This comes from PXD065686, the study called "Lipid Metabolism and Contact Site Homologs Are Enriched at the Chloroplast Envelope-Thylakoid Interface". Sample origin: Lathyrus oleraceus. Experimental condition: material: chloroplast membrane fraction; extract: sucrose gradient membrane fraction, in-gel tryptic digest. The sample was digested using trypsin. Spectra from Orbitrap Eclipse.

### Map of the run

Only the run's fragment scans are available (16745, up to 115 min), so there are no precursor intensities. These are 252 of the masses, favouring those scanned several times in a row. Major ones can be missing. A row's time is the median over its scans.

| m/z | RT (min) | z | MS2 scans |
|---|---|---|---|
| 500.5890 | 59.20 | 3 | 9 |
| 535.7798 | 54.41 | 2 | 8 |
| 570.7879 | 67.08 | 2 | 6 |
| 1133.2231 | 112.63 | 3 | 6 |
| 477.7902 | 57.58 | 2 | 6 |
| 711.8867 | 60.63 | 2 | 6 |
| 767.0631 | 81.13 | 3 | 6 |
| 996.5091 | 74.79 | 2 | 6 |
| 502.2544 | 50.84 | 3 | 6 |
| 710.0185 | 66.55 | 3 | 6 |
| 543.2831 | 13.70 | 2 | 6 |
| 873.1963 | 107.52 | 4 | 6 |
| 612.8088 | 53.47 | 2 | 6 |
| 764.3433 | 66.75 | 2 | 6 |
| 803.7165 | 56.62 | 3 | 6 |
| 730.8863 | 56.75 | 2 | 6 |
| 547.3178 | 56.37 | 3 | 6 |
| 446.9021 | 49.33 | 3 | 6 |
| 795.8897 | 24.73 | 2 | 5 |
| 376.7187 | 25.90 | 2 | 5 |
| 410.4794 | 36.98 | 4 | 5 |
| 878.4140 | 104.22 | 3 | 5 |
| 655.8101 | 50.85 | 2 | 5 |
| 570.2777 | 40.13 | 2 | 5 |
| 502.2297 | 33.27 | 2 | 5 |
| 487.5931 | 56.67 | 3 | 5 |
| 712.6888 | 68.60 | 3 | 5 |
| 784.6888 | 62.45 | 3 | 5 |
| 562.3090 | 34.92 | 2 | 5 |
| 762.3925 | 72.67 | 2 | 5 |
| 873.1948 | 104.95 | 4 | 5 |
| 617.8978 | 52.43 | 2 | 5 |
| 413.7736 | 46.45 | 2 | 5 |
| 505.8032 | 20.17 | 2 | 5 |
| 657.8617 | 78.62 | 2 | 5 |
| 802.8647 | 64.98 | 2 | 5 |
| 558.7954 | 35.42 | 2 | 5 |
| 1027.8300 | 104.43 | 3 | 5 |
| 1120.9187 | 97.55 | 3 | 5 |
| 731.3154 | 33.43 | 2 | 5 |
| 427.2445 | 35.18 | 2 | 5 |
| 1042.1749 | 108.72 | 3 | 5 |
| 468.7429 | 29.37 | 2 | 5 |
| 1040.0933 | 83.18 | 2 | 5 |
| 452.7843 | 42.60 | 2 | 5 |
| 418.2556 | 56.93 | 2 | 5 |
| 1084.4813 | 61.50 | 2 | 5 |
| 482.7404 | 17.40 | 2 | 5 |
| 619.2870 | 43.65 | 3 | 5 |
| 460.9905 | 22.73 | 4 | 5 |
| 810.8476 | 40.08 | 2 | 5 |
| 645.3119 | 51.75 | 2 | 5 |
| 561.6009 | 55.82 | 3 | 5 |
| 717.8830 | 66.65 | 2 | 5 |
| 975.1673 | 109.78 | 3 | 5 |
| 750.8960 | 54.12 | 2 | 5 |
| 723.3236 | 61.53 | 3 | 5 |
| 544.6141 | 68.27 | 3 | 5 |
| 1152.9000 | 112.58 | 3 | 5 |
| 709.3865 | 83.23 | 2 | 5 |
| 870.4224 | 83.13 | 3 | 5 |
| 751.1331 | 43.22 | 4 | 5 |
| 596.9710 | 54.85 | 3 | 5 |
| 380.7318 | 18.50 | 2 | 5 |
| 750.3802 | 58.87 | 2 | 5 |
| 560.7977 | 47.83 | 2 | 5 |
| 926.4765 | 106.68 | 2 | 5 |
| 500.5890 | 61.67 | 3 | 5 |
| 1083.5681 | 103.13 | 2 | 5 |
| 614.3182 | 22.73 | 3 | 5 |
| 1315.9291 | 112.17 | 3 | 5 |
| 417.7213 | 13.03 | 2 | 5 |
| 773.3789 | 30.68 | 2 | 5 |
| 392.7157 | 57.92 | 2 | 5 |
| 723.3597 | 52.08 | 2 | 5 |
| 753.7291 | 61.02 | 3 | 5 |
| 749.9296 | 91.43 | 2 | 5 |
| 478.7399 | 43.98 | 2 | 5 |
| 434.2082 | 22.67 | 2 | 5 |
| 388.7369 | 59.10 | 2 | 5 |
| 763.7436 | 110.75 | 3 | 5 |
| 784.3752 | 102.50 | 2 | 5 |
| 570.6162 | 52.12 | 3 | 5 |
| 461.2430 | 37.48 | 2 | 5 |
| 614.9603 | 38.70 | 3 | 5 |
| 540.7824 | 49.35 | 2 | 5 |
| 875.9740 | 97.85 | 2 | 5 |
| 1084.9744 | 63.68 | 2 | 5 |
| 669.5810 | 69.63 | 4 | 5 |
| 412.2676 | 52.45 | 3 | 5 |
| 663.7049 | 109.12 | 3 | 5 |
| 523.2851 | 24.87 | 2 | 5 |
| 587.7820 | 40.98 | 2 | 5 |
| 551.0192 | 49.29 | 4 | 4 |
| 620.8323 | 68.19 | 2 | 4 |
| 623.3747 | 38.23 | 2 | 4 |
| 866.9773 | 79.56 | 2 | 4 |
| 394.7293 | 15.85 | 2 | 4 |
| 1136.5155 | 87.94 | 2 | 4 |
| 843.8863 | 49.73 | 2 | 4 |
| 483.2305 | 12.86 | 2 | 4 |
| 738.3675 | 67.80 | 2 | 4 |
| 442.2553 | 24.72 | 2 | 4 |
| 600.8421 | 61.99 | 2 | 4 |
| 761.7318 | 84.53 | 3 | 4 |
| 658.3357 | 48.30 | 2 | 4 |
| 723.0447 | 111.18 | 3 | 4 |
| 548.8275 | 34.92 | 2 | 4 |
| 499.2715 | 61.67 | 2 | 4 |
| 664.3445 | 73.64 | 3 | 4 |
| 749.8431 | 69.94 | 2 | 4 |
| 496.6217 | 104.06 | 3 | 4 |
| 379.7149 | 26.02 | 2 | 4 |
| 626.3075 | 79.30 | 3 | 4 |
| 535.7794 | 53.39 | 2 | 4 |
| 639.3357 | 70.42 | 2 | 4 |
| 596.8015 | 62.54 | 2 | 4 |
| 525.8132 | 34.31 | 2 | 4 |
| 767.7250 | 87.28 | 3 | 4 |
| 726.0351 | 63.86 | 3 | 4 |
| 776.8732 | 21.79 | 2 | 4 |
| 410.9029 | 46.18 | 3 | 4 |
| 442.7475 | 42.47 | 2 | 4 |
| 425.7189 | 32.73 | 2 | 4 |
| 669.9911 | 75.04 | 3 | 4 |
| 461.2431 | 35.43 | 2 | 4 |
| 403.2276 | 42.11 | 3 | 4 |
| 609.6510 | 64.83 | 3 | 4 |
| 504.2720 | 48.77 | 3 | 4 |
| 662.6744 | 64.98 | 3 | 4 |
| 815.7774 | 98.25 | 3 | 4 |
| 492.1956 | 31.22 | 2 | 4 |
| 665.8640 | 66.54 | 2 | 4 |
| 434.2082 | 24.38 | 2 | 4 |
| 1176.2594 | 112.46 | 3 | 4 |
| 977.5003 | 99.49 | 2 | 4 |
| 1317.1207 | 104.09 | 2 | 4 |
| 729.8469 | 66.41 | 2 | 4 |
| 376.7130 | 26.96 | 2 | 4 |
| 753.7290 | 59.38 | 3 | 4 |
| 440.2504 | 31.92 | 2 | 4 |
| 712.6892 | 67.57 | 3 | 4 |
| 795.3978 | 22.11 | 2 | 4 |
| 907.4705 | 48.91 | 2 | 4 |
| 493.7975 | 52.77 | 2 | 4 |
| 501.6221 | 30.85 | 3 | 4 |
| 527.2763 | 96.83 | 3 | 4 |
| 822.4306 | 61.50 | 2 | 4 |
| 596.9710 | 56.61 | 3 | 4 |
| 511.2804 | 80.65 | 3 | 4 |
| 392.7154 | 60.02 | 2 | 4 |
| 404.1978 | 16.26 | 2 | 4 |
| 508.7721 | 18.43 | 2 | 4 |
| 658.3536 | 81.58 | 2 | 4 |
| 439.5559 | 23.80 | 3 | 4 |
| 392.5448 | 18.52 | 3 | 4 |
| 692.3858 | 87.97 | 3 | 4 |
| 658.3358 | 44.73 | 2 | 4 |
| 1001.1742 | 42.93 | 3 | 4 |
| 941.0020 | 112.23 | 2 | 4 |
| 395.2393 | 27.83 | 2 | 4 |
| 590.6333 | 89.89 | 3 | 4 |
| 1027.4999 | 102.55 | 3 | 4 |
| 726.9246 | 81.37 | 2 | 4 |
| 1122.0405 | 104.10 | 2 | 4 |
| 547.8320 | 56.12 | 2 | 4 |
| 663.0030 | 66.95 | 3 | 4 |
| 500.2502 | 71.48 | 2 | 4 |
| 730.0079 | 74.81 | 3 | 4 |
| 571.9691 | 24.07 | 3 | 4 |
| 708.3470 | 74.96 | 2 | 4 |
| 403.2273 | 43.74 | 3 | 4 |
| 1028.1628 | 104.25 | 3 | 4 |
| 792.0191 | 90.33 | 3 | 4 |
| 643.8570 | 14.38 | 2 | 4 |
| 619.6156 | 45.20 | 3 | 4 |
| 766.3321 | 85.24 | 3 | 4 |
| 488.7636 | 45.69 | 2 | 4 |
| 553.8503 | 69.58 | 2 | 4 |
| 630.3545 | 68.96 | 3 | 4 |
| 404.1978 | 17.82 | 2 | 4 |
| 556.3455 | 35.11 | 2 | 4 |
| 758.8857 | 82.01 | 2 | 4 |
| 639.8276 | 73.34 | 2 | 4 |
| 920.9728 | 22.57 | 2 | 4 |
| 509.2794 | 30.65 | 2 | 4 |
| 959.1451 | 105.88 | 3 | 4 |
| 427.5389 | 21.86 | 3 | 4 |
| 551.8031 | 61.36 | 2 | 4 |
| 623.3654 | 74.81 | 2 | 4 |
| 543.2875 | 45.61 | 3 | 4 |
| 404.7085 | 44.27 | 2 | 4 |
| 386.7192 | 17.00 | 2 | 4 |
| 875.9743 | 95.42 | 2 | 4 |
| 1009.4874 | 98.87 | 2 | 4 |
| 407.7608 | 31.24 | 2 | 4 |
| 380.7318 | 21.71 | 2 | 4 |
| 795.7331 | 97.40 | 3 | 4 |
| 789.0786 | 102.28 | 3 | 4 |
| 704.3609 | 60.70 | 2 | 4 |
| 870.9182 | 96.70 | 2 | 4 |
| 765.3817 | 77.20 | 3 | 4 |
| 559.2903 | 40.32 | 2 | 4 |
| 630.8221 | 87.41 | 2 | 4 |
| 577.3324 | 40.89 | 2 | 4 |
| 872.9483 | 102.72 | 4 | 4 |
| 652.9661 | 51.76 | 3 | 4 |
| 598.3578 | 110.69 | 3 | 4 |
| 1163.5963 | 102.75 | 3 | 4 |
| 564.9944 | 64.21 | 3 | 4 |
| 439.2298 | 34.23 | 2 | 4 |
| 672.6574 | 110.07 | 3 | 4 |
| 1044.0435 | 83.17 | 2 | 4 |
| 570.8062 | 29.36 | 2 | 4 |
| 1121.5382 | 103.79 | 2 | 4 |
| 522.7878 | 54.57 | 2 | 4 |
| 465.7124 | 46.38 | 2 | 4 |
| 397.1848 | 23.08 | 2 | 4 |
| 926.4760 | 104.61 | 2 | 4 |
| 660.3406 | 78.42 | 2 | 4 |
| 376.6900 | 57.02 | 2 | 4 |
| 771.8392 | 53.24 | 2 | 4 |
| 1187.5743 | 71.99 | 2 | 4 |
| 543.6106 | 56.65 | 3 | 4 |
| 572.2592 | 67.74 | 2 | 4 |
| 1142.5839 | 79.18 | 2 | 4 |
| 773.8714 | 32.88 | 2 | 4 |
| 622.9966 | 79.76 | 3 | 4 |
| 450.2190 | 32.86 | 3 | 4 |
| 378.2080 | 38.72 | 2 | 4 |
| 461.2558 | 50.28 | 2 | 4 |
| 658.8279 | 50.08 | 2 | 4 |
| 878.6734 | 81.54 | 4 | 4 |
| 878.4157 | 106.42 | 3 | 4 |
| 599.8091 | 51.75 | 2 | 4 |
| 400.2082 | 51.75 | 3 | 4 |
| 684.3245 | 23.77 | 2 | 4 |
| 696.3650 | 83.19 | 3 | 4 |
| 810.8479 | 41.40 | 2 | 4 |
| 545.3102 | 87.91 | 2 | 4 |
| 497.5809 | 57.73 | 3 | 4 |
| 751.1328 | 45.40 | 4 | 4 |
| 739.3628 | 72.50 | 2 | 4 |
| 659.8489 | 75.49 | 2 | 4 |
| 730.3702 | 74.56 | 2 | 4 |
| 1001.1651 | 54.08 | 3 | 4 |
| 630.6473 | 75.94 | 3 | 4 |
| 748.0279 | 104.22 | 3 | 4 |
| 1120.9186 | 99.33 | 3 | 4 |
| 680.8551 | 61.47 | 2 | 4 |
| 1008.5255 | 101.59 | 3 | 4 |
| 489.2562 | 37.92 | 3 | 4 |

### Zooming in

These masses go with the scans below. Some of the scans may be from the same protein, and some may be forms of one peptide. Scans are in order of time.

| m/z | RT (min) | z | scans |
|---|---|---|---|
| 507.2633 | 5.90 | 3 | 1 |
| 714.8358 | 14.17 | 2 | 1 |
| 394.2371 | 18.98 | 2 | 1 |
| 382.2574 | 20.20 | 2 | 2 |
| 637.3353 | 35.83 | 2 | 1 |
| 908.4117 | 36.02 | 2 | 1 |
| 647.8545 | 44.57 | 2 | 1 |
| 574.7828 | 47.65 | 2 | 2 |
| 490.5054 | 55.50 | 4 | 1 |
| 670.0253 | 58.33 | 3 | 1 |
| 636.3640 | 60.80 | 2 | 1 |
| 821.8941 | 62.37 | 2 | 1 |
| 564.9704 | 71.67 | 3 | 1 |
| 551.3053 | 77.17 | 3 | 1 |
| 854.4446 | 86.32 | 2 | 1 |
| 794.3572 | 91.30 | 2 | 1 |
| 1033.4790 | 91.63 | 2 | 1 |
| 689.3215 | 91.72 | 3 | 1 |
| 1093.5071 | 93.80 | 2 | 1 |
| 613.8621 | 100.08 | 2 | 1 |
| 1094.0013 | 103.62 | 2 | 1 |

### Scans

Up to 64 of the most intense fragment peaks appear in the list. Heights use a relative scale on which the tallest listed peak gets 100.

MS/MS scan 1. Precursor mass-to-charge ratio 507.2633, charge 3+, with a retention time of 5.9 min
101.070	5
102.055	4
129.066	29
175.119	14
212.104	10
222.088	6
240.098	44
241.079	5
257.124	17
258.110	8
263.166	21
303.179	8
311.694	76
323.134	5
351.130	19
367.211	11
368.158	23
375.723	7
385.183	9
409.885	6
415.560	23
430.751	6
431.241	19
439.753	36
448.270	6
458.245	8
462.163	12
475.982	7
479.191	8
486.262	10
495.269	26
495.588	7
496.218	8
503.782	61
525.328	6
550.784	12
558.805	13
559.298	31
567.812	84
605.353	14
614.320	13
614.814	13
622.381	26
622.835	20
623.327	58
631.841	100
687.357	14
Proposed peptide: unassigned

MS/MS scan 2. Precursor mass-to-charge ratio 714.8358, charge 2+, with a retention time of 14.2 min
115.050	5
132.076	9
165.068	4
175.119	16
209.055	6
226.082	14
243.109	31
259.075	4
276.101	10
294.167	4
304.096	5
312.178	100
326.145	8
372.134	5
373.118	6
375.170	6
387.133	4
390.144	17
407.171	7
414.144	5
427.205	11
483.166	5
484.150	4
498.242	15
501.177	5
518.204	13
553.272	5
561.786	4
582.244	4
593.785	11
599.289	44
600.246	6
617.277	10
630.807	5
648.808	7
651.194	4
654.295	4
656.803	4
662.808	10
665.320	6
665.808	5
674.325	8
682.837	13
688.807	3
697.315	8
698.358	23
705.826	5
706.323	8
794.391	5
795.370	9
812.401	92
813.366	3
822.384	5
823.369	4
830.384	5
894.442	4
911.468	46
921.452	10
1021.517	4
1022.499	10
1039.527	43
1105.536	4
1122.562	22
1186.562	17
Proposed peptide: NQM[+15.9949]QVNVTADHR
Assignment confidence: secure
Matched peaks: {"y2": 312.178, "y7": 812.401, "y8": 911.468, "y5": 599.289, "y9": 1039.527, "b2": 243.109, "y6": 698.358, "y10-CH4SO": 1122.562, "b3": 390.144, "y10": 1186.562, "y1": 175.119, "y4": 498.242, "b2-NH3": 226.082, "precursor-CH4SO²⁺": 682.837, "b4": 518.204, "y10²⁺": 593.785, "y3": 427.205, "b5": 617.277, "y9-NH3": 1022.499, "internal-QM[+15.9949]": 276.101, "y7-NH3": 795.370, "precursor-NH3²⁺": 706.323, "b3-CH4SO": 326.145, "y11-H2O²⁺": 648.808, "internal-M[+15.9949]QV": 375.170, "b3-NH3": 373.118, "b5-NH3": 600.246, "y7-H2O": 794.391, "precursor-H2O²⁺": 705.826, "b4-NH3": 501.177, "b5-CH4SO": 553.272, "b3-H2O": 372.134, "b7": 830.384, "y9-H2O": 1021.517, "y10-CH4SO²⁺": 561.786, "y2-H2O": 294.167, "y8-NH3": 894.442}

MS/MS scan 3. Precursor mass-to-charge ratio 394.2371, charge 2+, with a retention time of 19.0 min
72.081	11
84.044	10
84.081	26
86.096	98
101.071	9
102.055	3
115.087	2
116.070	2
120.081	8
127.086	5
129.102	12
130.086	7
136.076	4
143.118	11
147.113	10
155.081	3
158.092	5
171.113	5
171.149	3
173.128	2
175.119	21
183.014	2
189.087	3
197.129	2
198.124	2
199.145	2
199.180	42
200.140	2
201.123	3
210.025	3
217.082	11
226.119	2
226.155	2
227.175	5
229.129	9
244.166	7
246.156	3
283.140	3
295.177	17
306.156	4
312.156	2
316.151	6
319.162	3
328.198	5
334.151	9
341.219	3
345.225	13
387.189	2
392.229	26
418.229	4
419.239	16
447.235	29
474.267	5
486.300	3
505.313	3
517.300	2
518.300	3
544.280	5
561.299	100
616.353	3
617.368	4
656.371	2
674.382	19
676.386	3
Proposed peptide: IISEVAR
Assignment confidence: secure
Matched peaks: {"y5": 561.299, "imm. L/I": 86.096, "a2": 199.180, "y1": 175.119, "y6": 674.382, "y3": 345.225, "internal-VA-CO": 143.118, "internal-SE": 217.082, "imm. V": 72.081, "imm. E-H2O": 84.044, "y2-NH3": 229.129, "internal-SEV": 316.151, "y4": 474.267, "y3-NH3": 328.198, "y1-NH3": 158.092, "b2": 227.175, "internal-VA": 171.113, "internal-SE-CO": 189.087, "imm. E": 102.055, "y2": 246.156, "internal-IS": 201.123, "y6-H2O": 656.371, "internal-IS-CO": 173.128, "internal-SEVA": 387.189}

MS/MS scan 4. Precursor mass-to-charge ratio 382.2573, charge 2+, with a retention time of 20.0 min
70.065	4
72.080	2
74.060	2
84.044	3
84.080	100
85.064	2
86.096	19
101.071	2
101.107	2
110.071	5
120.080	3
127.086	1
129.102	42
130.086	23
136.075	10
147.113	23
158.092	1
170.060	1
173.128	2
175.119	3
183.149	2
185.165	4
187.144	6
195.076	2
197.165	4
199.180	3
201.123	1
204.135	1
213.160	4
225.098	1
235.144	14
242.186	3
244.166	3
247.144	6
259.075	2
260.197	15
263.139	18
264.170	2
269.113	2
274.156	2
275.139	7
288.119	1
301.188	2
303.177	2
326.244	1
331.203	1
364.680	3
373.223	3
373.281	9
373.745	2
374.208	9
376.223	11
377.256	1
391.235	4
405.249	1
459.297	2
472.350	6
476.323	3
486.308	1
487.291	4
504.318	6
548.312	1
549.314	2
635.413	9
Proposed peptide: not identified

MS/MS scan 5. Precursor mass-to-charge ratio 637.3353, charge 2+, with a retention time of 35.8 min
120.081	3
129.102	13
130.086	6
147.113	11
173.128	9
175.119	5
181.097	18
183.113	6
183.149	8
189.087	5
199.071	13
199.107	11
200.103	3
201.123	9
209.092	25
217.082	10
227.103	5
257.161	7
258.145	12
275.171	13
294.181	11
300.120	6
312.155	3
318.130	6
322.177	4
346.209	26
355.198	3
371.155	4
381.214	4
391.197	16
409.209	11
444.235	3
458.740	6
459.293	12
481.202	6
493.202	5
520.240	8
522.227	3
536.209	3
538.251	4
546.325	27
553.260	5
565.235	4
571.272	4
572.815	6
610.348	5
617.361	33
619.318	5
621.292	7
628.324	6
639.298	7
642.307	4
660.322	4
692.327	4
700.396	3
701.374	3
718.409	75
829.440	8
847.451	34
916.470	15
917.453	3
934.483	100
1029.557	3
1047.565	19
Proposed peptide: EPISETASLAQK
Assignment confidence: secure
Matched peaks: {"y9": 934.483, "y7": 718.409, "y8": 847.451, "y6": 617.361, "y5": 546.325, "y3": 346.209, "b2-H2O": 209.092, "y10": 1047.565, "y9-H2O": 916.470, "y1-H2O": 129.102, "internal-SE-H2O": 199.071, "y2": 275.171, "y2-NH3": 258.145, "y4": 459.293, "y1": 147.113, "a2": 199.107, "b4-H2O": 409.209, "internal-SE": 217.082, "internal-IS-CO": 173.128, "internal-IS": 201.123, "y8-H2O": 829.440, "y2-H2O": 257.161, "b6-H2O": 639.298, "y9-H2O²⁺": 458.740, "y1-NH3": 130.086, "internal-SET": 318.130, "internal-IS-H2O": 183.113, "y11²⁺": 572.815, "internal-SET-H2O": 300.120, "precursor-H2O²⁺": 628.324, "internal-SE-CO": 189.087, "b2": 227.103, "b3-H2O": 322.177, "b5-H2O": 538.251, "internal-AQ": 200.103, "y9-NH3": 917.453, "y7-H2O": 700.396, "y10-H2O": 1029.557}

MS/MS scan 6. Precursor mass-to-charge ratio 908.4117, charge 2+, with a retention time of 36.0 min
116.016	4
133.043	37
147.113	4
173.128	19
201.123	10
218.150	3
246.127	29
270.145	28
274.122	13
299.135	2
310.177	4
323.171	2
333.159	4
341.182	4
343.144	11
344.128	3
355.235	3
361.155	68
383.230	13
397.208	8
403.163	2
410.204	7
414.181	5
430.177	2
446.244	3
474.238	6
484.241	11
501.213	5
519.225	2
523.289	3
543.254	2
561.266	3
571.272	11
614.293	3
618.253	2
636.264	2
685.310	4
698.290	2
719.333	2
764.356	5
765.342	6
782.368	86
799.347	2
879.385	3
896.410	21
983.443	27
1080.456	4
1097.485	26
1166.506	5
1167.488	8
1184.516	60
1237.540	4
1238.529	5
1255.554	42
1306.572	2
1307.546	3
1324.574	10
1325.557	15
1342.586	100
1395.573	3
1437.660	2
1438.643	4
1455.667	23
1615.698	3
Proposed peptide: SLC[+57.0215]ISASNSNPNSSSYK
Assignment confidence: secure
Matched peaks: {"y13": 1342.586, "y7": 782.368, "b3": 361.155, "y11": 1184.516, "y12": 1255.554, "imm. C(cam)": 133.043, "internal-LC[+57.0215]-CO": 246.127, "y9": 983.443, "y10": 1097.485, "y14": 1455.667, "y8": 896.410, "a2": 173.128, "y13-NH3": 1325.557, "internal-LC[+57.0215]": 274.122, "y4": 484.241, "b3-H2O": 343.144, "y5": 571.272, "y13-H2O": 1324.574, "b2": 201.123, "y3": 397.208, "y11-NH3": 1167.488, "y7-NH3": 765.342, "b4": 474.238, "y12-NH3": 1238.529, "y7-H2O": 764.356, "y11-H2O": 1166.506, "y6": 685.310, "y2": 310.177, "a3": 333.159, "y10-NH3": 1080.456, "y14-NH3": 1438.643, "y12-H2O": 1237.540, "y1": 147.113, "a4": 446.244, "b5": 561.266, "y15": 1615.698, "b6-H2O": 614.293, "y8-NH3": 879.385, "y15-H2O²⁺": 799.347, "internal-PNSSSY": 636.264, "b7": 719.333, "y14-H2O": 1437.660, "b5-H2O": 543.254, "internal-SNP": 299.135}

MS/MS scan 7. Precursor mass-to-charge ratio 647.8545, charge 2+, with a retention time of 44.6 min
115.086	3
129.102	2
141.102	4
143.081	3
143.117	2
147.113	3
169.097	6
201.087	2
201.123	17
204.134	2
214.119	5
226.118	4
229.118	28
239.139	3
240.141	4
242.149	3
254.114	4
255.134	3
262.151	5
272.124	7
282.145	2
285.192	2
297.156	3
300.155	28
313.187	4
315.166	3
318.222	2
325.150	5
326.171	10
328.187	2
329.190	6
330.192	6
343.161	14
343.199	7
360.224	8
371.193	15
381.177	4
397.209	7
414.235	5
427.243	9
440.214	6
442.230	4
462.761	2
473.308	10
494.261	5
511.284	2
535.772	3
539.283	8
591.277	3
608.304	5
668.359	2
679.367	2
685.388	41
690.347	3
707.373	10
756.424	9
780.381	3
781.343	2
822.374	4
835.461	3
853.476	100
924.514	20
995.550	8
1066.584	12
Proposed peptide: VEAAAPAPDINVK
Assignment confidence: secure
Matched peaks: {"y8": 853.476, "y6": 685.388, "b3": 300.155, "b2": 229.118, "y9": 924.514, "a2": 201.123, "b4": 371.193, "internal-DIN": 343.161, "y11": 1066.584, "b8": 707.373, "y4": 473.308, "internal-PDI": 326.171, "y8²⁺": 427.243, "y7": 756.424, "y10": 995.550, "b6": 539.283, "y3": 360.224, "internal-EAA": 272.124, "internal-APDI": 397.209, "y6²⁺": 343.199, "internal-PDIN": 440.214, "internal-AP": 169.097, "a5": 414.235, "internal-PAPDI": 494.261, "internal-PAPDIN": 608.304, "internal-NV": 214.119, "b5": 442.230, "internal-EAA-H2O": 254.114, "internal-AP-CO": 141.102, "internal-PAPD": 381.177, "internal-AA": 143.081, "y8-H2O": 835.461, "y1": 147.113, "internal-AA-CO": 115.086, "b3-H2O": 282.145, "internal-EA": 201.087, "y9²⁺": 462.761, "y6-NH3": 668.359, "a6": 511.284, "y1-H2O": 129.102}

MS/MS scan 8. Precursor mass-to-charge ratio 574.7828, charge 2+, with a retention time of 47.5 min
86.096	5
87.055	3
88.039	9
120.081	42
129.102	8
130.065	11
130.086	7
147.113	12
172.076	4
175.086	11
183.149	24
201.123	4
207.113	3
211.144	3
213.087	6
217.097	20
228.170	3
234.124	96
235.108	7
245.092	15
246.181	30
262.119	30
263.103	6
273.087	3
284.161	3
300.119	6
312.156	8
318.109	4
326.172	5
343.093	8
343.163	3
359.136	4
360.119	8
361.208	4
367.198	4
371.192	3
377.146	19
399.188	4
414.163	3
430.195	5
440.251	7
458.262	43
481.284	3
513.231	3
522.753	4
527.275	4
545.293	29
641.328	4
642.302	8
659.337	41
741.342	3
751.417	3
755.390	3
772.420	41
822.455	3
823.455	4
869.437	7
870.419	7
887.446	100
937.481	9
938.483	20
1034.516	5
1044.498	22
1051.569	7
Proposed peptide: NFDLNSPDVK
Assignment confidence: secure
Matched peaks: {"y8": 887.446, "a2": 234.124, "y4": 458.262, "imm. F": 120.081, "y6": 659.337, "y7": 772.420, "b2": 262.119, "y2": 246.181, "y5": 545.293, "b3": 377.146, "b2-NH3": 245.092, "y1": 147.113, "imm. D": 88.039, "y1-H2O": 129.102, "b3-NH3": 360.119, "internal-PDV": 312.156, "y8-H2O": 869.437, "y4-H2O": 440.251, "y8-NH3": 870.419, "y1-NH3": 130.086, "internal-FD-CO": 235.108, "internal-PD": 213.087, "internal-SPD": 300.119, "internal-FD": 263.103, "internal-DLNS": 430.195, "y9": 1034.516, "imm. L/I": 86.096, "y6-H2O": 641.328, "y3": 361.208, "b3-H2O": 359.136, "internal-SPDV": 399.188, "internal-DLN": 343.163, "y7-NH3": 755.390, "a1": 87.055, "internal-NSPD": 414.163, "y2-H2O": 228.170}

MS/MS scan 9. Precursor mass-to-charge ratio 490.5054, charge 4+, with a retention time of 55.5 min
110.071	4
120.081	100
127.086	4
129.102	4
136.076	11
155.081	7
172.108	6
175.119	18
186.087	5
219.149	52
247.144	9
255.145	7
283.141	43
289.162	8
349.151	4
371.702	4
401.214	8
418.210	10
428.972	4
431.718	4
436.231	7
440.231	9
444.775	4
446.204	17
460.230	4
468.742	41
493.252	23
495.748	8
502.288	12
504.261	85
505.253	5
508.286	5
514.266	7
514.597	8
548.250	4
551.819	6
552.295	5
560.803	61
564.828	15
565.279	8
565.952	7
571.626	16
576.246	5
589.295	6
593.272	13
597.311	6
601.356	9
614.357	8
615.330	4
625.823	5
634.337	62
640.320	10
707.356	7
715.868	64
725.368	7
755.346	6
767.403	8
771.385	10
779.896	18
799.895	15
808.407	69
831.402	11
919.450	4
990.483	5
Proposed peptide: VFPGQYFLAGHQGRPER
Assignment confidence: secure
Matched peaks: {"imm. F": 120.081, "y9²⁺": 504.261, "y14²⁺": 808.407, "y12²⁺": 715.868, "y11²⁺": 634.337, "y10²⁺": 560.803, "a2": 219.149, "internal-PGQ": 283.141, "y8²⁺": 468.742, "y1": 175.119, "b14²⁺": 779.896, "internal-PGQY": 446.204, "y15³⁺": 571.626, "y14-NH3²⁺": 799.895, "internal-PGQYF": 593.272, "imm. Y": 136.076, "b14-NH3²⁺": 771.385, "b2": 247.144, "y7²⁺": 440.231, "y9-NH3²⁺": 495.748, "y12-NH3²⁺": 707.356, "y6-NH3": 725.368, "internal-PG": 155.081, "y5-NH3": 597.311, "y11-NH3²⁺": 625.823, "internal-GQ": 186.087, "y9-NH3": 990.483, "y8-NH3": 919.450, "y8-NH3²⁺": 460.230, "y6²⁺": 371.702, "internal-PG-CO": 127.086, "y15⁴⁺": 428.972, "internal-GQY": 349.151, "y7-NH3²⁺": 431.718, "imm. H": 110.071}
Probable co-eluting peptide: TM[+15.9949]RPLTDFGFGGR [z=3] - y3 289.162, y4 436.231, y5 493.252, b5 615.330, y6 640.320, y7 755.346, b7 831.402

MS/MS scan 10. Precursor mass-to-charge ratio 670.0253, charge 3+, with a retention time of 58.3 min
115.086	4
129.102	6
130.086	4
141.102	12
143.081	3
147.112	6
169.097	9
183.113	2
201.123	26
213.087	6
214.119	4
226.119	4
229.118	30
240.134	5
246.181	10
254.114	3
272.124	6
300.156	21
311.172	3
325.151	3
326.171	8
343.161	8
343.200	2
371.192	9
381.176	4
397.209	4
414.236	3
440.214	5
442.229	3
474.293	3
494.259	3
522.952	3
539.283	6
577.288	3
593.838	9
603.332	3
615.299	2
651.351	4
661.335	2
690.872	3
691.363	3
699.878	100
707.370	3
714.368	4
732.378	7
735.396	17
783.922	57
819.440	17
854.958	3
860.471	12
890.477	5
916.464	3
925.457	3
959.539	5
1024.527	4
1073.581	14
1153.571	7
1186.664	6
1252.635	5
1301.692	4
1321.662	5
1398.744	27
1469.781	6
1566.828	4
Relative to scan 7, this peptide measures about 713.36 Da heavier. Recurring here: that scan's b2, b3, b4, b5, b6, b8 and y1. Shifted by that mass, divided by the ion's charge: that scan's y3 to 1073.581 (y9 here), y4 to 1186.664 (y10 here), y6 to 1398.744 (y12 here), y6²⁺ to 699.878 (y12²⁺ here), y7 to 1469.781 (y13 here).
Proposed peptide: VEAAAPAPDINVKEEVEVK
Assignment confidence: secure
Matched peaks: {"y12²⁺": 699.878, "y14²⁺": 783.922, "b2": 229.118, "y12": 1398.744, "a2": 201.123, "b3": 300.156, "y13²⁺": 735.396, "y15²⁺": 819.440, "y9": 1073.581, "y7": 860.471, "internal-AP-CO": 141.102, "y2": 246.181, "y10²⁺": 593.838, "b4": 371.192, "internal-AP": 169.097, "internal-PDI": 326.171, "internal-DIN": 343.161, "y6": 732.378, "y1": 147.112, "y13": 1469.781, "y10": 1186.664, "internal-PD": 213.087, "internal-EAA": 272.124, "b6": 539.283, "y1-H2O": 129.102, "y17²⁺": 890.477, "y8": 959.539, "internal-AAP": 240.134, "internal-PDIN": 440.214, "y11²⁺": 651.351, "y14": 1566.828, "y11": 1301.692, "y1-NH3": 130.086, "y6-H2O": 714.368, "internal-APDI": 397.209, "internal-PAPD": 381.176, "internal-NV": 214.119, "internal-AA-CO": 115.086, "y4": 474.293, "a5": 414.236, "internal-AA": 143.081, "y16²⁺": 854.958, "y12-NH3²⁺": 691.363, "internal-EAA-H2O": 254.114, "b5": 442.229, "b8": 707.370, "internal-AAAP": 311.172, "y12-H2O²⁺": 690.872, "internal-PAPDI": 494.259, "y5": 603.332, "a4": 343.200}

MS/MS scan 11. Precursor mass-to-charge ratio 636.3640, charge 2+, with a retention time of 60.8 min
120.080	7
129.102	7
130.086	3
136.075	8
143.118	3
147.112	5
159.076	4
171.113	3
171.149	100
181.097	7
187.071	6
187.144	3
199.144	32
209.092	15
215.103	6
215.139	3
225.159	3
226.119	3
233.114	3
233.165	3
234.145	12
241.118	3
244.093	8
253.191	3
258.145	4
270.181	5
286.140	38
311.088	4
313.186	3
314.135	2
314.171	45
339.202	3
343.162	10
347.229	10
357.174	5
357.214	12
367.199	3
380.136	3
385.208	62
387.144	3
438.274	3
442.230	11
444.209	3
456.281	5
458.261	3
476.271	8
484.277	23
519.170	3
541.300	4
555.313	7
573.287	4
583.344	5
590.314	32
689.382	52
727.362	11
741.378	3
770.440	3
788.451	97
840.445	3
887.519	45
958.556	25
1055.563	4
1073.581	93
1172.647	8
Proposed peptide: VVDAVVVNELSK
Assignment confidence: secure
Matched peaks: {"a2": 171.149, "y7": 788.451, "y10": 1073.581, "b4": 385.208, "y6": 689.382, "b3": 314.171, "y8": 887.519, "internal-VDA": 286.140, "b2": 199.144, "y5": 590.314, "y9": 958.556, "b5": 484.277, "y2": 234.145, "a4": 357.214, "internal-VVNE": 442.230, "y3": 347.229, "internal-VNE": 343.162, "y11": 1172.647, "y4": 476.271, "internal-NE": 244.093, "y1-H2O": 129.102, "internal-VD": 215.103, "internal-DA": 187.071, "internal-NEL": 357.174, "y1": 147.112, "a5": 456.281, "b6": 583.344, "internal-AVV": 270.181, "internal-DA-CO": 159.076, "y10-H2O": 1055.563, "y5-NH3": 573.287, "internal-AV": 171.113, "internal-AV-CO": 143.118, "y7-H2O": 770.440, "b4-H2O": 367.199, "internal-VVN": 313.186, "y4-H2O": 458.261, "internal-NELS": 444.209, "y1-NH3": 130.086}

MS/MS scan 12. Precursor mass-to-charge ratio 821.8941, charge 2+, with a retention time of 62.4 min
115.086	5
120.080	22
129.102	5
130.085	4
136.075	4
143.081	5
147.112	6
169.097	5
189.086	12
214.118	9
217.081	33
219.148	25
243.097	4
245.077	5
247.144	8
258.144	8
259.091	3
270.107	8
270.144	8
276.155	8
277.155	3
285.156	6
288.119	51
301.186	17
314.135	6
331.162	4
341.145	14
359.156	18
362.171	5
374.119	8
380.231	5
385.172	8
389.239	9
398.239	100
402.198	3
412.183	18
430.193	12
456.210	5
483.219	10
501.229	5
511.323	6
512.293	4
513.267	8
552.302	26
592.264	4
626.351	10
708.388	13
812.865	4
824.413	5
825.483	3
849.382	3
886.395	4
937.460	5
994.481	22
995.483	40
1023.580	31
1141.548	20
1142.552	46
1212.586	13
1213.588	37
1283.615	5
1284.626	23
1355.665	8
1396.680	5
Proposed peptide: no reliable match
Several fragments fit a peptide of similar m/z: SEAAAAFGNDGVYLEK [z=2] - y1 147.112, b2 217.081, y2 276.155, b3 288.119, b4 359.156, y3 389.239, b5 430.193, b6 501.229, y4 552.302, y6 708.388, y8 937.460, y9 994.481, y10 1141.548, y11 1212.586

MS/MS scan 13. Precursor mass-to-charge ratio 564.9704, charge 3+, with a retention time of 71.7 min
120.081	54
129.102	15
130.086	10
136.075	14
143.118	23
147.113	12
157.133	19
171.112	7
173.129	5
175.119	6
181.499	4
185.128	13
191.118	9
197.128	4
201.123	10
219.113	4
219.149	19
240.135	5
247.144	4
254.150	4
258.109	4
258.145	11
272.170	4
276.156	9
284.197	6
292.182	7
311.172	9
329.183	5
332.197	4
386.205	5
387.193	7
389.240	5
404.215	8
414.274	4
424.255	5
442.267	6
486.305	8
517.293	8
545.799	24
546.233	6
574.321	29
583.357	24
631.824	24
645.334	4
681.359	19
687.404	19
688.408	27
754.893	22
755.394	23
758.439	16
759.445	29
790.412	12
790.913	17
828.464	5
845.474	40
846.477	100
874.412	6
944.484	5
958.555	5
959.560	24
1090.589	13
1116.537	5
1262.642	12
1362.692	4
Proposed peptide: IAFVGDGPYRVELEK
Assignment confidence: secure
Matched peaks: {"imm. F": 120.081, "y9²⁺": 545.799, "y11²⁺": 631.824, "y13²⁺+i": 755.394, "y13²⁺": 754.893, "a2": 157.133, "y12²⁺": 681.359, "y14²⁺+i": 790.913, "y1-H2O": 129.102, "imm. Y": 136.075, "b2": 185.128, "y9": 1090.589, "y11": 1262.642, "y14²⁺": 790.412, "y1": 147.113, "y2-H2O": 258.145, "y1-NH3": 130.086, "y2": 276.156, "y8²⁺": 517.293, "y3": 389.240, "internal-PYRVE": 645.334, "b3": 332.197}

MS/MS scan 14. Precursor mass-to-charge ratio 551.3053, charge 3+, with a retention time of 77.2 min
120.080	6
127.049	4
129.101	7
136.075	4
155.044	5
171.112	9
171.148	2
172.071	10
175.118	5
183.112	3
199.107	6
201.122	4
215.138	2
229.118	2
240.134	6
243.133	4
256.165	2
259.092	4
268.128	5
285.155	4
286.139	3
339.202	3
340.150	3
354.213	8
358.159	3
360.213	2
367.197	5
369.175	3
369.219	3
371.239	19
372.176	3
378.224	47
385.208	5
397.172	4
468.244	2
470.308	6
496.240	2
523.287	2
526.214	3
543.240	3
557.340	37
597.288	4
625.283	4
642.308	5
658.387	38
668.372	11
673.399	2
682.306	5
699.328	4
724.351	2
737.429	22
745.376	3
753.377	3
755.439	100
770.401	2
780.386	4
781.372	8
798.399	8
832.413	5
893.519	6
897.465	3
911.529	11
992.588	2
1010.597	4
Proposed peptide: GNLEEVVGVPTSVPVR
Assignment confidence: secure
Matched peaks: {"y7": 755.439, "y7²⁺": 378.224, "y6": 658.387, "y5": 557.340, "y7-H2O": 737.429, "y3": 371.239, "y9": 911.529, "b2": 172.071, "internal-PT-CO": 171.112, "b8": 798.399, "y3-NH3": 354.213, "b8-NH3": 781.372, "y9-H2O": 893.519, "internal-PT": 199.107, "y4": 470.308, "y1": 175.118, "b6": 642.308, "internal-EVVG": 385.208, "b2-NH3": 155.044, "b3-NH3": 268.128, "b6-NH3": 625.283, "internal-EE": 259.092, "y10": 1010.597, "b4-NH3": 397.172, "internal-LE": 243.133, "b3": 285.155, "b8-H2O": 780.386, "internal-EV-CO": 201.122, "internal-EEV": 358.159, "internal-LEE": 372.176, "y7-H2O²⁺": 369.219, "internal-EEV-H2O": 340.150, "b5": 543.240, "b5-NH3": 526.214, "b9": 897.465, "internal-PTS": 286.139, "internal-VVG": 256.165, "y10-H2O": 992.588, "internal-LE-CO": 215.138, "b7-NH3": 724.351, "a8": 770.401, "internal-EV": 229.118}

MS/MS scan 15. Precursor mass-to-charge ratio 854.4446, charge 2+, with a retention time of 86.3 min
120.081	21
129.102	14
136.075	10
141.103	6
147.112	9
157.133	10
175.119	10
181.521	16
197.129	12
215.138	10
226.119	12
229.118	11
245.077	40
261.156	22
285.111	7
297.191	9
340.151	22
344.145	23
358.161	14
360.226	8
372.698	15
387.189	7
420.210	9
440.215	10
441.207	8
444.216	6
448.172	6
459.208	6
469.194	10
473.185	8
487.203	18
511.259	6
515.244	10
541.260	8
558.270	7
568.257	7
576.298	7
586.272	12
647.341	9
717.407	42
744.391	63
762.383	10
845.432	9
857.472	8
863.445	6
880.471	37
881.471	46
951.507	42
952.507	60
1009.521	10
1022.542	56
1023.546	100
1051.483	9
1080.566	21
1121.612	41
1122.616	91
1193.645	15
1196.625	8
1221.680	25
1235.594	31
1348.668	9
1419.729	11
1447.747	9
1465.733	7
Proposed peptide: unknown

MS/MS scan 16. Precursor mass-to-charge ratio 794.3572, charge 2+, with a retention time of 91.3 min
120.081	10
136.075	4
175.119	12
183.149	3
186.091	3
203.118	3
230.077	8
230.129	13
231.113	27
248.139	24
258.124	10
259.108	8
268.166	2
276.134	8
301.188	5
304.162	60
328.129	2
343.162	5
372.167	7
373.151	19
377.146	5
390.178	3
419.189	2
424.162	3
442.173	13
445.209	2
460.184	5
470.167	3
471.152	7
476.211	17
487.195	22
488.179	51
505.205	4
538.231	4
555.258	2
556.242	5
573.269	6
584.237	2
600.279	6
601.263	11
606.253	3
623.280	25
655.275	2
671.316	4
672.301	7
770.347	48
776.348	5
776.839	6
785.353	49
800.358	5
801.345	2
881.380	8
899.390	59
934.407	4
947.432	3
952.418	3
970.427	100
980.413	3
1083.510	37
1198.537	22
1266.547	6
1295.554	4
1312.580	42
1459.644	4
Proposed peptide: QFNDLAEFFGDER
Assignment confidence: secure
Matched peaks: {"y8": 970.427, "y2": 304.162, "y7": 899.390, "b4-NH3": 488.179, "precursor-H2O²⁺": 785.353, "y6": 770.347, "y11": 1312.580, "y9": 1083.510, "y5": 623.280, "a2": 248.139, "y10": 1198.537, "b4-H2O": 487.195, "b3-NH3": 373.151, "y4": 476.211, "y1": 175.119, "b5-NH3": 601.263, "imm. F": 120.081, "b2-H2O": 258.124, "b2": 276.134, "internal-ND": 230.077, "y7-H2O": 881.380, "b2-NH3": 259.108, "b6-NH3": 672.301, "b3-H2O": 372.167, "b5-H2O": 600.279, "b11-H2O": 1266.547, "internal-FND": 377.146, "b7-H2O": 800.358, "internal-NDL": 343.162, "b4": 505.205, "b6-H2O": 671.316, "y11-NH3": 1295.554, "y12": 1459.644, "b3": 390.178, "y8-H2O": 952.418, "y5-NH3": 606.253, "b8-H2O": 947.432, "b7-NH3": 801.345, "y3": 419.189}

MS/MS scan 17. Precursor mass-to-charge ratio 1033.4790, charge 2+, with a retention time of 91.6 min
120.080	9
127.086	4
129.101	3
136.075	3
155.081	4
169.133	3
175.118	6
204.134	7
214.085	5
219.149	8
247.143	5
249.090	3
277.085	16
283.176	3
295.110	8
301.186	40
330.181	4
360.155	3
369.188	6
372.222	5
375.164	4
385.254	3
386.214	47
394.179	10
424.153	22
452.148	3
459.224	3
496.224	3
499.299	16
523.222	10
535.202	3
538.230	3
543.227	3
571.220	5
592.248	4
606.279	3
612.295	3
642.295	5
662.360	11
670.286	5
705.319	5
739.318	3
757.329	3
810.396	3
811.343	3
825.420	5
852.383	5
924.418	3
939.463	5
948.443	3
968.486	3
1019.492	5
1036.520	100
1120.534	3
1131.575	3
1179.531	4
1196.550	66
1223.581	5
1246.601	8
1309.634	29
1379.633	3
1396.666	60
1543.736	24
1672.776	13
Proposed peptide: VFM[+15.9949]EFSLC[+57.0215]PNYYLPNR
Assignment confidence: secure
Matched peaks: {"y8": 1036.520, "y9": 1196.550, "y11": 1396.666, "y3": 386.214, "y10": 1309.634, "y12": 1543.736, "internal-FM[+15.9949]E": 424.153, "internal-M[+15.9949]E": 277.085, "y4": 499.299, "y13": 1672.776, "y5": 662.360, "b3": 394.179, "b4": 523.222, "imm. F": 120.080, "a2": 219.149, "internal-FM[+15.9949]": 295.110, "y3-NH3": 369.188, "y1": 175.118, "y6": 825.420, "internal-FM[+15.9949]EF": 571.220, "b5": 670.286, "b2": 247.143, "y8-NH3": 1019.492, "y7": 939.463, "a5": 642.295, "y9-NH3": 1179.531, "b3-CH4SO": 330.181, "internal-PNY": 375.164, "internal-PNYY": 538.230, "internal-M[+15.9949]E-CO": 249.090, "y11-NH3": 1379.633, "b6-H2O": 739.318, "b6": 757.329, "imm. Y": 136.075, "b4-CH4SO": 459.224}

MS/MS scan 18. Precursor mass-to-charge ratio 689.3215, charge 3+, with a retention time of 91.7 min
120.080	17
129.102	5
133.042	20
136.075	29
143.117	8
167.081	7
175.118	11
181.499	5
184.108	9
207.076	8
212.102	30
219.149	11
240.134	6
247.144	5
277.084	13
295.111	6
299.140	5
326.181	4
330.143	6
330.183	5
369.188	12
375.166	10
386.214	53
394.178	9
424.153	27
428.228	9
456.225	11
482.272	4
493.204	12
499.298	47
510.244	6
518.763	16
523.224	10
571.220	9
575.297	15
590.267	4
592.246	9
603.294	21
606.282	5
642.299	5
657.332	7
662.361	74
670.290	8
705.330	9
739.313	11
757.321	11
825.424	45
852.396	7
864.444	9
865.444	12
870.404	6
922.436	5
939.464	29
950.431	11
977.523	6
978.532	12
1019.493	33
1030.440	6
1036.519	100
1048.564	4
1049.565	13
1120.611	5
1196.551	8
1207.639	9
Same neutral mass as scan 17, in a different charge state and at about the same time. Shared peaks include that scan's y1, y3, y4, y5, y6, y7, y8 and y9.
Proposed peptide: VFM[+15.9949]EFSLC[+57.0215]PNYYLPNR
Assignment confidence: secure
Matched peaks: {"y8": 1036.519, "y5": 662.361, "y3": 386.214, "y4": 499.298, "y6": 825.424, "y8-NH3": 1019.493, "internal-PN": 212.102, "y7": 939.464, "imm. Y": 136.075, "internal-FM[+15.9949]E": 424.153, "imm. C(cam)": 133.042, "imm. F": 120.080, "y8²⁺": 518.763, "internal-M[+15.9949]E": 277.084, "y3-NH3": 369.188, "a2": 219.149, "b6": 757.321, "b6-H2O": 739.313, "y1": 175.118, "internal-PNY": 375.166, "b4": 523.224, "b3": 394.178, "internal-FM[+15.9949]EF": 571.220, "internal-PN-CO": 184.108, "b5": 670.290, "y9": 1196.551, "b7-H2O": 852.396, "b8": 1030.440, "b7": 870.404, "internal-FM[+15.9949]": 295.111, "b3-CH4SO": 330.183, "y7-NH3": 922.436, "b2": 247.144, "a5": 642.299, "y9-NH3²⁺": 590.267, "y4-NH3": 482.272}

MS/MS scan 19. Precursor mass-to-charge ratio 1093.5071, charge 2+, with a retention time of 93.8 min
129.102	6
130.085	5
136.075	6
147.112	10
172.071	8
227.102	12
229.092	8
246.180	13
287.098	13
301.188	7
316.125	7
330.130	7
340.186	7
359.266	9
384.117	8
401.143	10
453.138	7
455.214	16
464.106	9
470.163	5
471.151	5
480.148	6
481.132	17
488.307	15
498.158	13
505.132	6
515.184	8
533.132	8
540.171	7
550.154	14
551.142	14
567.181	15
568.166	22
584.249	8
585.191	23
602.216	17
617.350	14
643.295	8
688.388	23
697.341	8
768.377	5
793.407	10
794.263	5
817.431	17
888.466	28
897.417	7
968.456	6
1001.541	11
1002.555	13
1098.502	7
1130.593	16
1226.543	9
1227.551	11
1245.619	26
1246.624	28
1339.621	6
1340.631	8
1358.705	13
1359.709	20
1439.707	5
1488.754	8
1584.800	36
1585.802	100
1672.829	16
Proposed peptide: NGDNNSPELDELAEAEELVK
Assignment confidence: secure
Matched peaks: {"y14": 1584.800, "y8": 888.466, "y11+i": 1246.624, "y11": 1245.619, "b6-NH3": 585.191, "y6": 688.388, "y12+i": 1359.709, "b6": 602.216, "y7": 817.431, "y10": 1130.593, "internal-PELD": 455.214, "y4": 488.307, "y5": 617.350, "y2": 246.180, "y12": 1358.705, "b5-NH3": 498.158, "b3": 287.098, "internal-PE": 227.102, "b4": 401.143, "y1": 147.112, "y3": 359.266, "internal-PELDEL": 697.341, "b5": 515.184, "b2": 172.071, "b4-NH3": 384.117, "internal-NN": 229.092, "internal-NNS": 316.125, "internal-PEL": 340.186, "internal-EAE": 330.130, "y1-H2O": 129.102, "y1-NH3": 130.085}

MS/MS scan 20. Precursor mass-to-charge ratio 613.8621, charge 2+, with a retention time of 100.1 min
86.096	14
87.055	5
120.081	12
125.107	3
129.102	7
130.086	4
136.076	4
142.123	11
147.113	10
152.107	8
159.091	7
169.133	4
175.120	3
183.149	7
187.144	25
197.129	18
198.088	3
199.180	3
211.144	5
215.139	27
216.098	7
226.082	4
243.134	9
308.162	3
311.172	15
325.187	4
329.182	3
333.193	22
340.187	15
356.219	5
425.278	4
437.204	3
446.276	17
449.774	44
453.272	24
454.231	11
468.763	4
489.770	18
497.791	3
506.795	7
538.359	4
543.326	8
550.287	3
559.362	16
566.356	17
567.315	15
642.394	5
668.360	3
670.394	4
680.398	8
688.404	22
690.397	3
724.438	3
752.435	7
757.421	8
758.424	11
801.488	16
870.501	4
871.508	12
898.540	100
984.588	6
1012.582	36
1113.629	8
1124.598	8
Proposed peptide: LTNPLEIIWK
Assignment confidence: secure
Matched peaks: {"y7": 898.540, "y7²⁺": 449.774, "y8": 1012.582, "b2": 215.139, "a2": 187.144, "internal-PLEI": 453.272, "y2": 333.193, "y5": 688.404, "b2-H2O": 197.129, "y3": 446.276, "internal-PLEII": 566.356, "y6": 801.488, "y4": 559.362, "b3-H2O": 311.172, "internal-PLE": 340.187, "imm. L/I": 86.096, "internal-NPLE": 454.231, "y1": 147.113, "internal-LE": 243.134, "y9": 1113.629, "imm. W": 159.091, "y8²⁺": 506.795, "internal-PL-CO": 183.149, "internal-TN": 216.098, "y1-H2O": 129.102, "internal-PLEIIW": 752.435, "internal-LEI": 356.219, "internal-PL": 211.144, "imm. N": 87.055, "y1-NH3": 130.086, "y5-H2O": 670.394, "internal-NPL": 325.187, "y8-H2O²⁺": 497.791, "internal-TN-H2O": 198.088, "b6": 668.360, "b3": 329.182}

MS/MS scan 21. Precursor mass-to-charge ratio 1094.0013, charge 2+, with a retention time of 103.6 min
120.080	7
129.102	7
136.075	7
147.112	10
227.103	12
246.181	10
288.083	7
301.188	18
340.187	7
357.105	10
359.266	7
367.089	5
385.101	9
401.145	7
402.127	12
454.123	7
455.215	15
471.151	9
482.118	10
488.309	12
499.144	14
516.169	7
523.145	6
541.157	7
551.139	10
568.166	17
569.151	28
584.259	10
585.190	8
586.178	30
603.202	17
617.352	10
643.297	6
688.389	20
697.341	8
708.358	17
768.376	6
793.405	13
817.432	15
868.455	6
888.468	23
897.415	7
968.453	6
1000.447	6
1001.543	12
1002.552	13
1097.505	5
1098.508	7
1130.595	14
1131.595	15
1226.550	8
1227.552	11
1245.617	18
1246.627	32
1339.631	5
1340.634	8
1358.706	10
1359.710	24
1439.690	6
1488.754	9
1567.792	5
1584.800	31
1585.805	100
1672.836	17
Relative to scan 19, this peptide measures about 0.99 Da heavier. Recurring here: scan 19's y5, y6, y7, y8, y10, y11, y12 and y14. Moved by the same mass: scan 19's b3 to 288.083, b4 to 402.127, b5 to 516.169, b6 to 603.202.
Proposed peptide: N[+0.9840]GDNNSPELDELAEAEELVK
Assignment confidence: probable
Matched peaks: {"y14": 1584.800, "b6-NH3": 586.178, "y8": 888.468, "y6": 688.389, "y11": 1245.617, "b6": 603.202, "y7": 817.432, "y10+i": 1131.595, "internal-PELD": 455.215, "b5-NH3": 499.144, "y10": 1130.595, "y4": 488.309, "b4": 402.127, "y1": 147.112, "internal-PELDE": 584.259, "y12": 1358.706, "y2": 246.181, "y5": 617.352, "b4-NH3": 385.101, "internal-PELDEL": 697.341, "b6-H2O": 585.190, "b3": 288.083, "internal-PEL": 340.187, "y1-H2O": 129.102, "b5": 516.169, "internal-GDNN": 401.145, "y3": 359.266}

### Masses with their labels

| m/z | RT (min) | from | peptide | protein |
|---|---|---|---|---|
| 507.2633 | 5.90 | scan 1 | unknown | - |
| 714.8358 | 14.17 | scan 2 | NQM[+15.9949]QVNVTADHR | Dihydrolipoamide acetyltransferase component of pyruvate dehydrogenase complex (A0A9D5A927) |
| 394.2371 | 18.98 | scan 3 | IISEVAR | Sulfoquinovosyl transferase sqd2 (A0A9D4XY39) |
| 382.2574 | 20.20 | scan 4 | unknown | - |
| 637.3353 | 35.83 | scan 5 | EPISETASLAQK | Transmembrane protein (A0A9D4ZTS6) |
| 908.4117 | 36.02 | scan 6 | SLC[+57.0215]ISASNSNPNSSSYK | Cytochrome P450 monooxygenase 28 (A0A9D4YPN0) |
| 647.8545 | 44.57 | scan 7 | VEAAAPAPDINVK | TIC40 |
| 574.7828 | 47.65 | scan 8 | NFDLNSPDVK | TIC40 |
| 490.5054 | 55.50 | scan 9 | VFPGQYFLAGHQGRPER | Cytochrome P450 monooxygenase 28 (A0A9D4YPN0) |
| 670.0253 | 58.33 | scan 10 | VEAAAPAPDINVKEEVEVK | TIC40 |
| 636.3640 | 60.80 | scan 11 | VVDAVVVNELSK | Iron-binding zinc finger CDGSH type domain-containing protein (A0A9D5BJR6) |
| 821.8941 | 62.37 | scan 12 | unknown | - |
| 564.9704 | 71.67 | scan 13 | IAFVGDGPYRVELEK | Sulfoquinovosyl transferase sqd2 (A0A9D4XY39) |
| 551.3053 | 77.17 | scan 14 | GNLEEVVGVPTSVPVR | Rhodanese domain-containing protein (A0A9D4YGF7) |
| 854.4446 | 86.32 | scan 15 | unknown | - |
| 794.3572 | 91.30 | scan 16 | QFNDLAEFFGDER | Cytochrome P450 monooxygenase 28 (A0A9D4YPN0) |
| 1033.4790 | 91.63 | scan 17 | VFM[+15.9949]EFSLC[+57.0215]PNYYLPNR | Cytochrome P450 monooxygenase 28 (A0A9D4YPN0) |
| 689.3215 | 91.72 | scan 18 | VFM[+15.9949]EFSLC[+57.0215]PNYYLPNR | Cytochrome P450 monooxygenase 28 (A0A9D4YPN0) |
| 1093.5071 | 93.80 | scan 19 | NGDNNSPELDELAEAEELVK | GDT1 family protein (A0A9D4W3E5) |
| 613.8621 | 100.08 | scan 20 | LTNPLEIIWK | GDT1 family protein (A0A9D4W3E5) |
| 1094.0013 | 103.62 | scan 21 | N[+0.9840]GDNNSPELDELAEAEELVK | GDT1 family protein (A0A9D4W3E5) |

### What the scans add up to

- Scans 3 and 13: 2 peptides of Sulfoquinovosyl transferase sqd2 (KIW84_034248, A0A9D4XY39). These scans cover residues 181-187 and 338-352 of its 511 residues.
- Scans 6, 9, 16, 17 and 18: 4 peptides of Cytochrome P450 monooxygenase 28 (KIW84_010534, A0A9D4YPN0). These scans cover residues 62-77, 114-130, 137-153 and 254-266 of its 301 residues.
- Scans 7, 8 and 10: 3 peptides of Protein TIC 40, chloroplastic (TIC40, Q8GT66). These scans cover residues 200-218 and 354-363 of its 436 residues.
- Scans 19, 20 and 21: 2 peptides of GDT1 family protein (KIW84_061298, A0A9D4W3E5). These scans cover residues 279-298 and 305-314 of its 395 residues.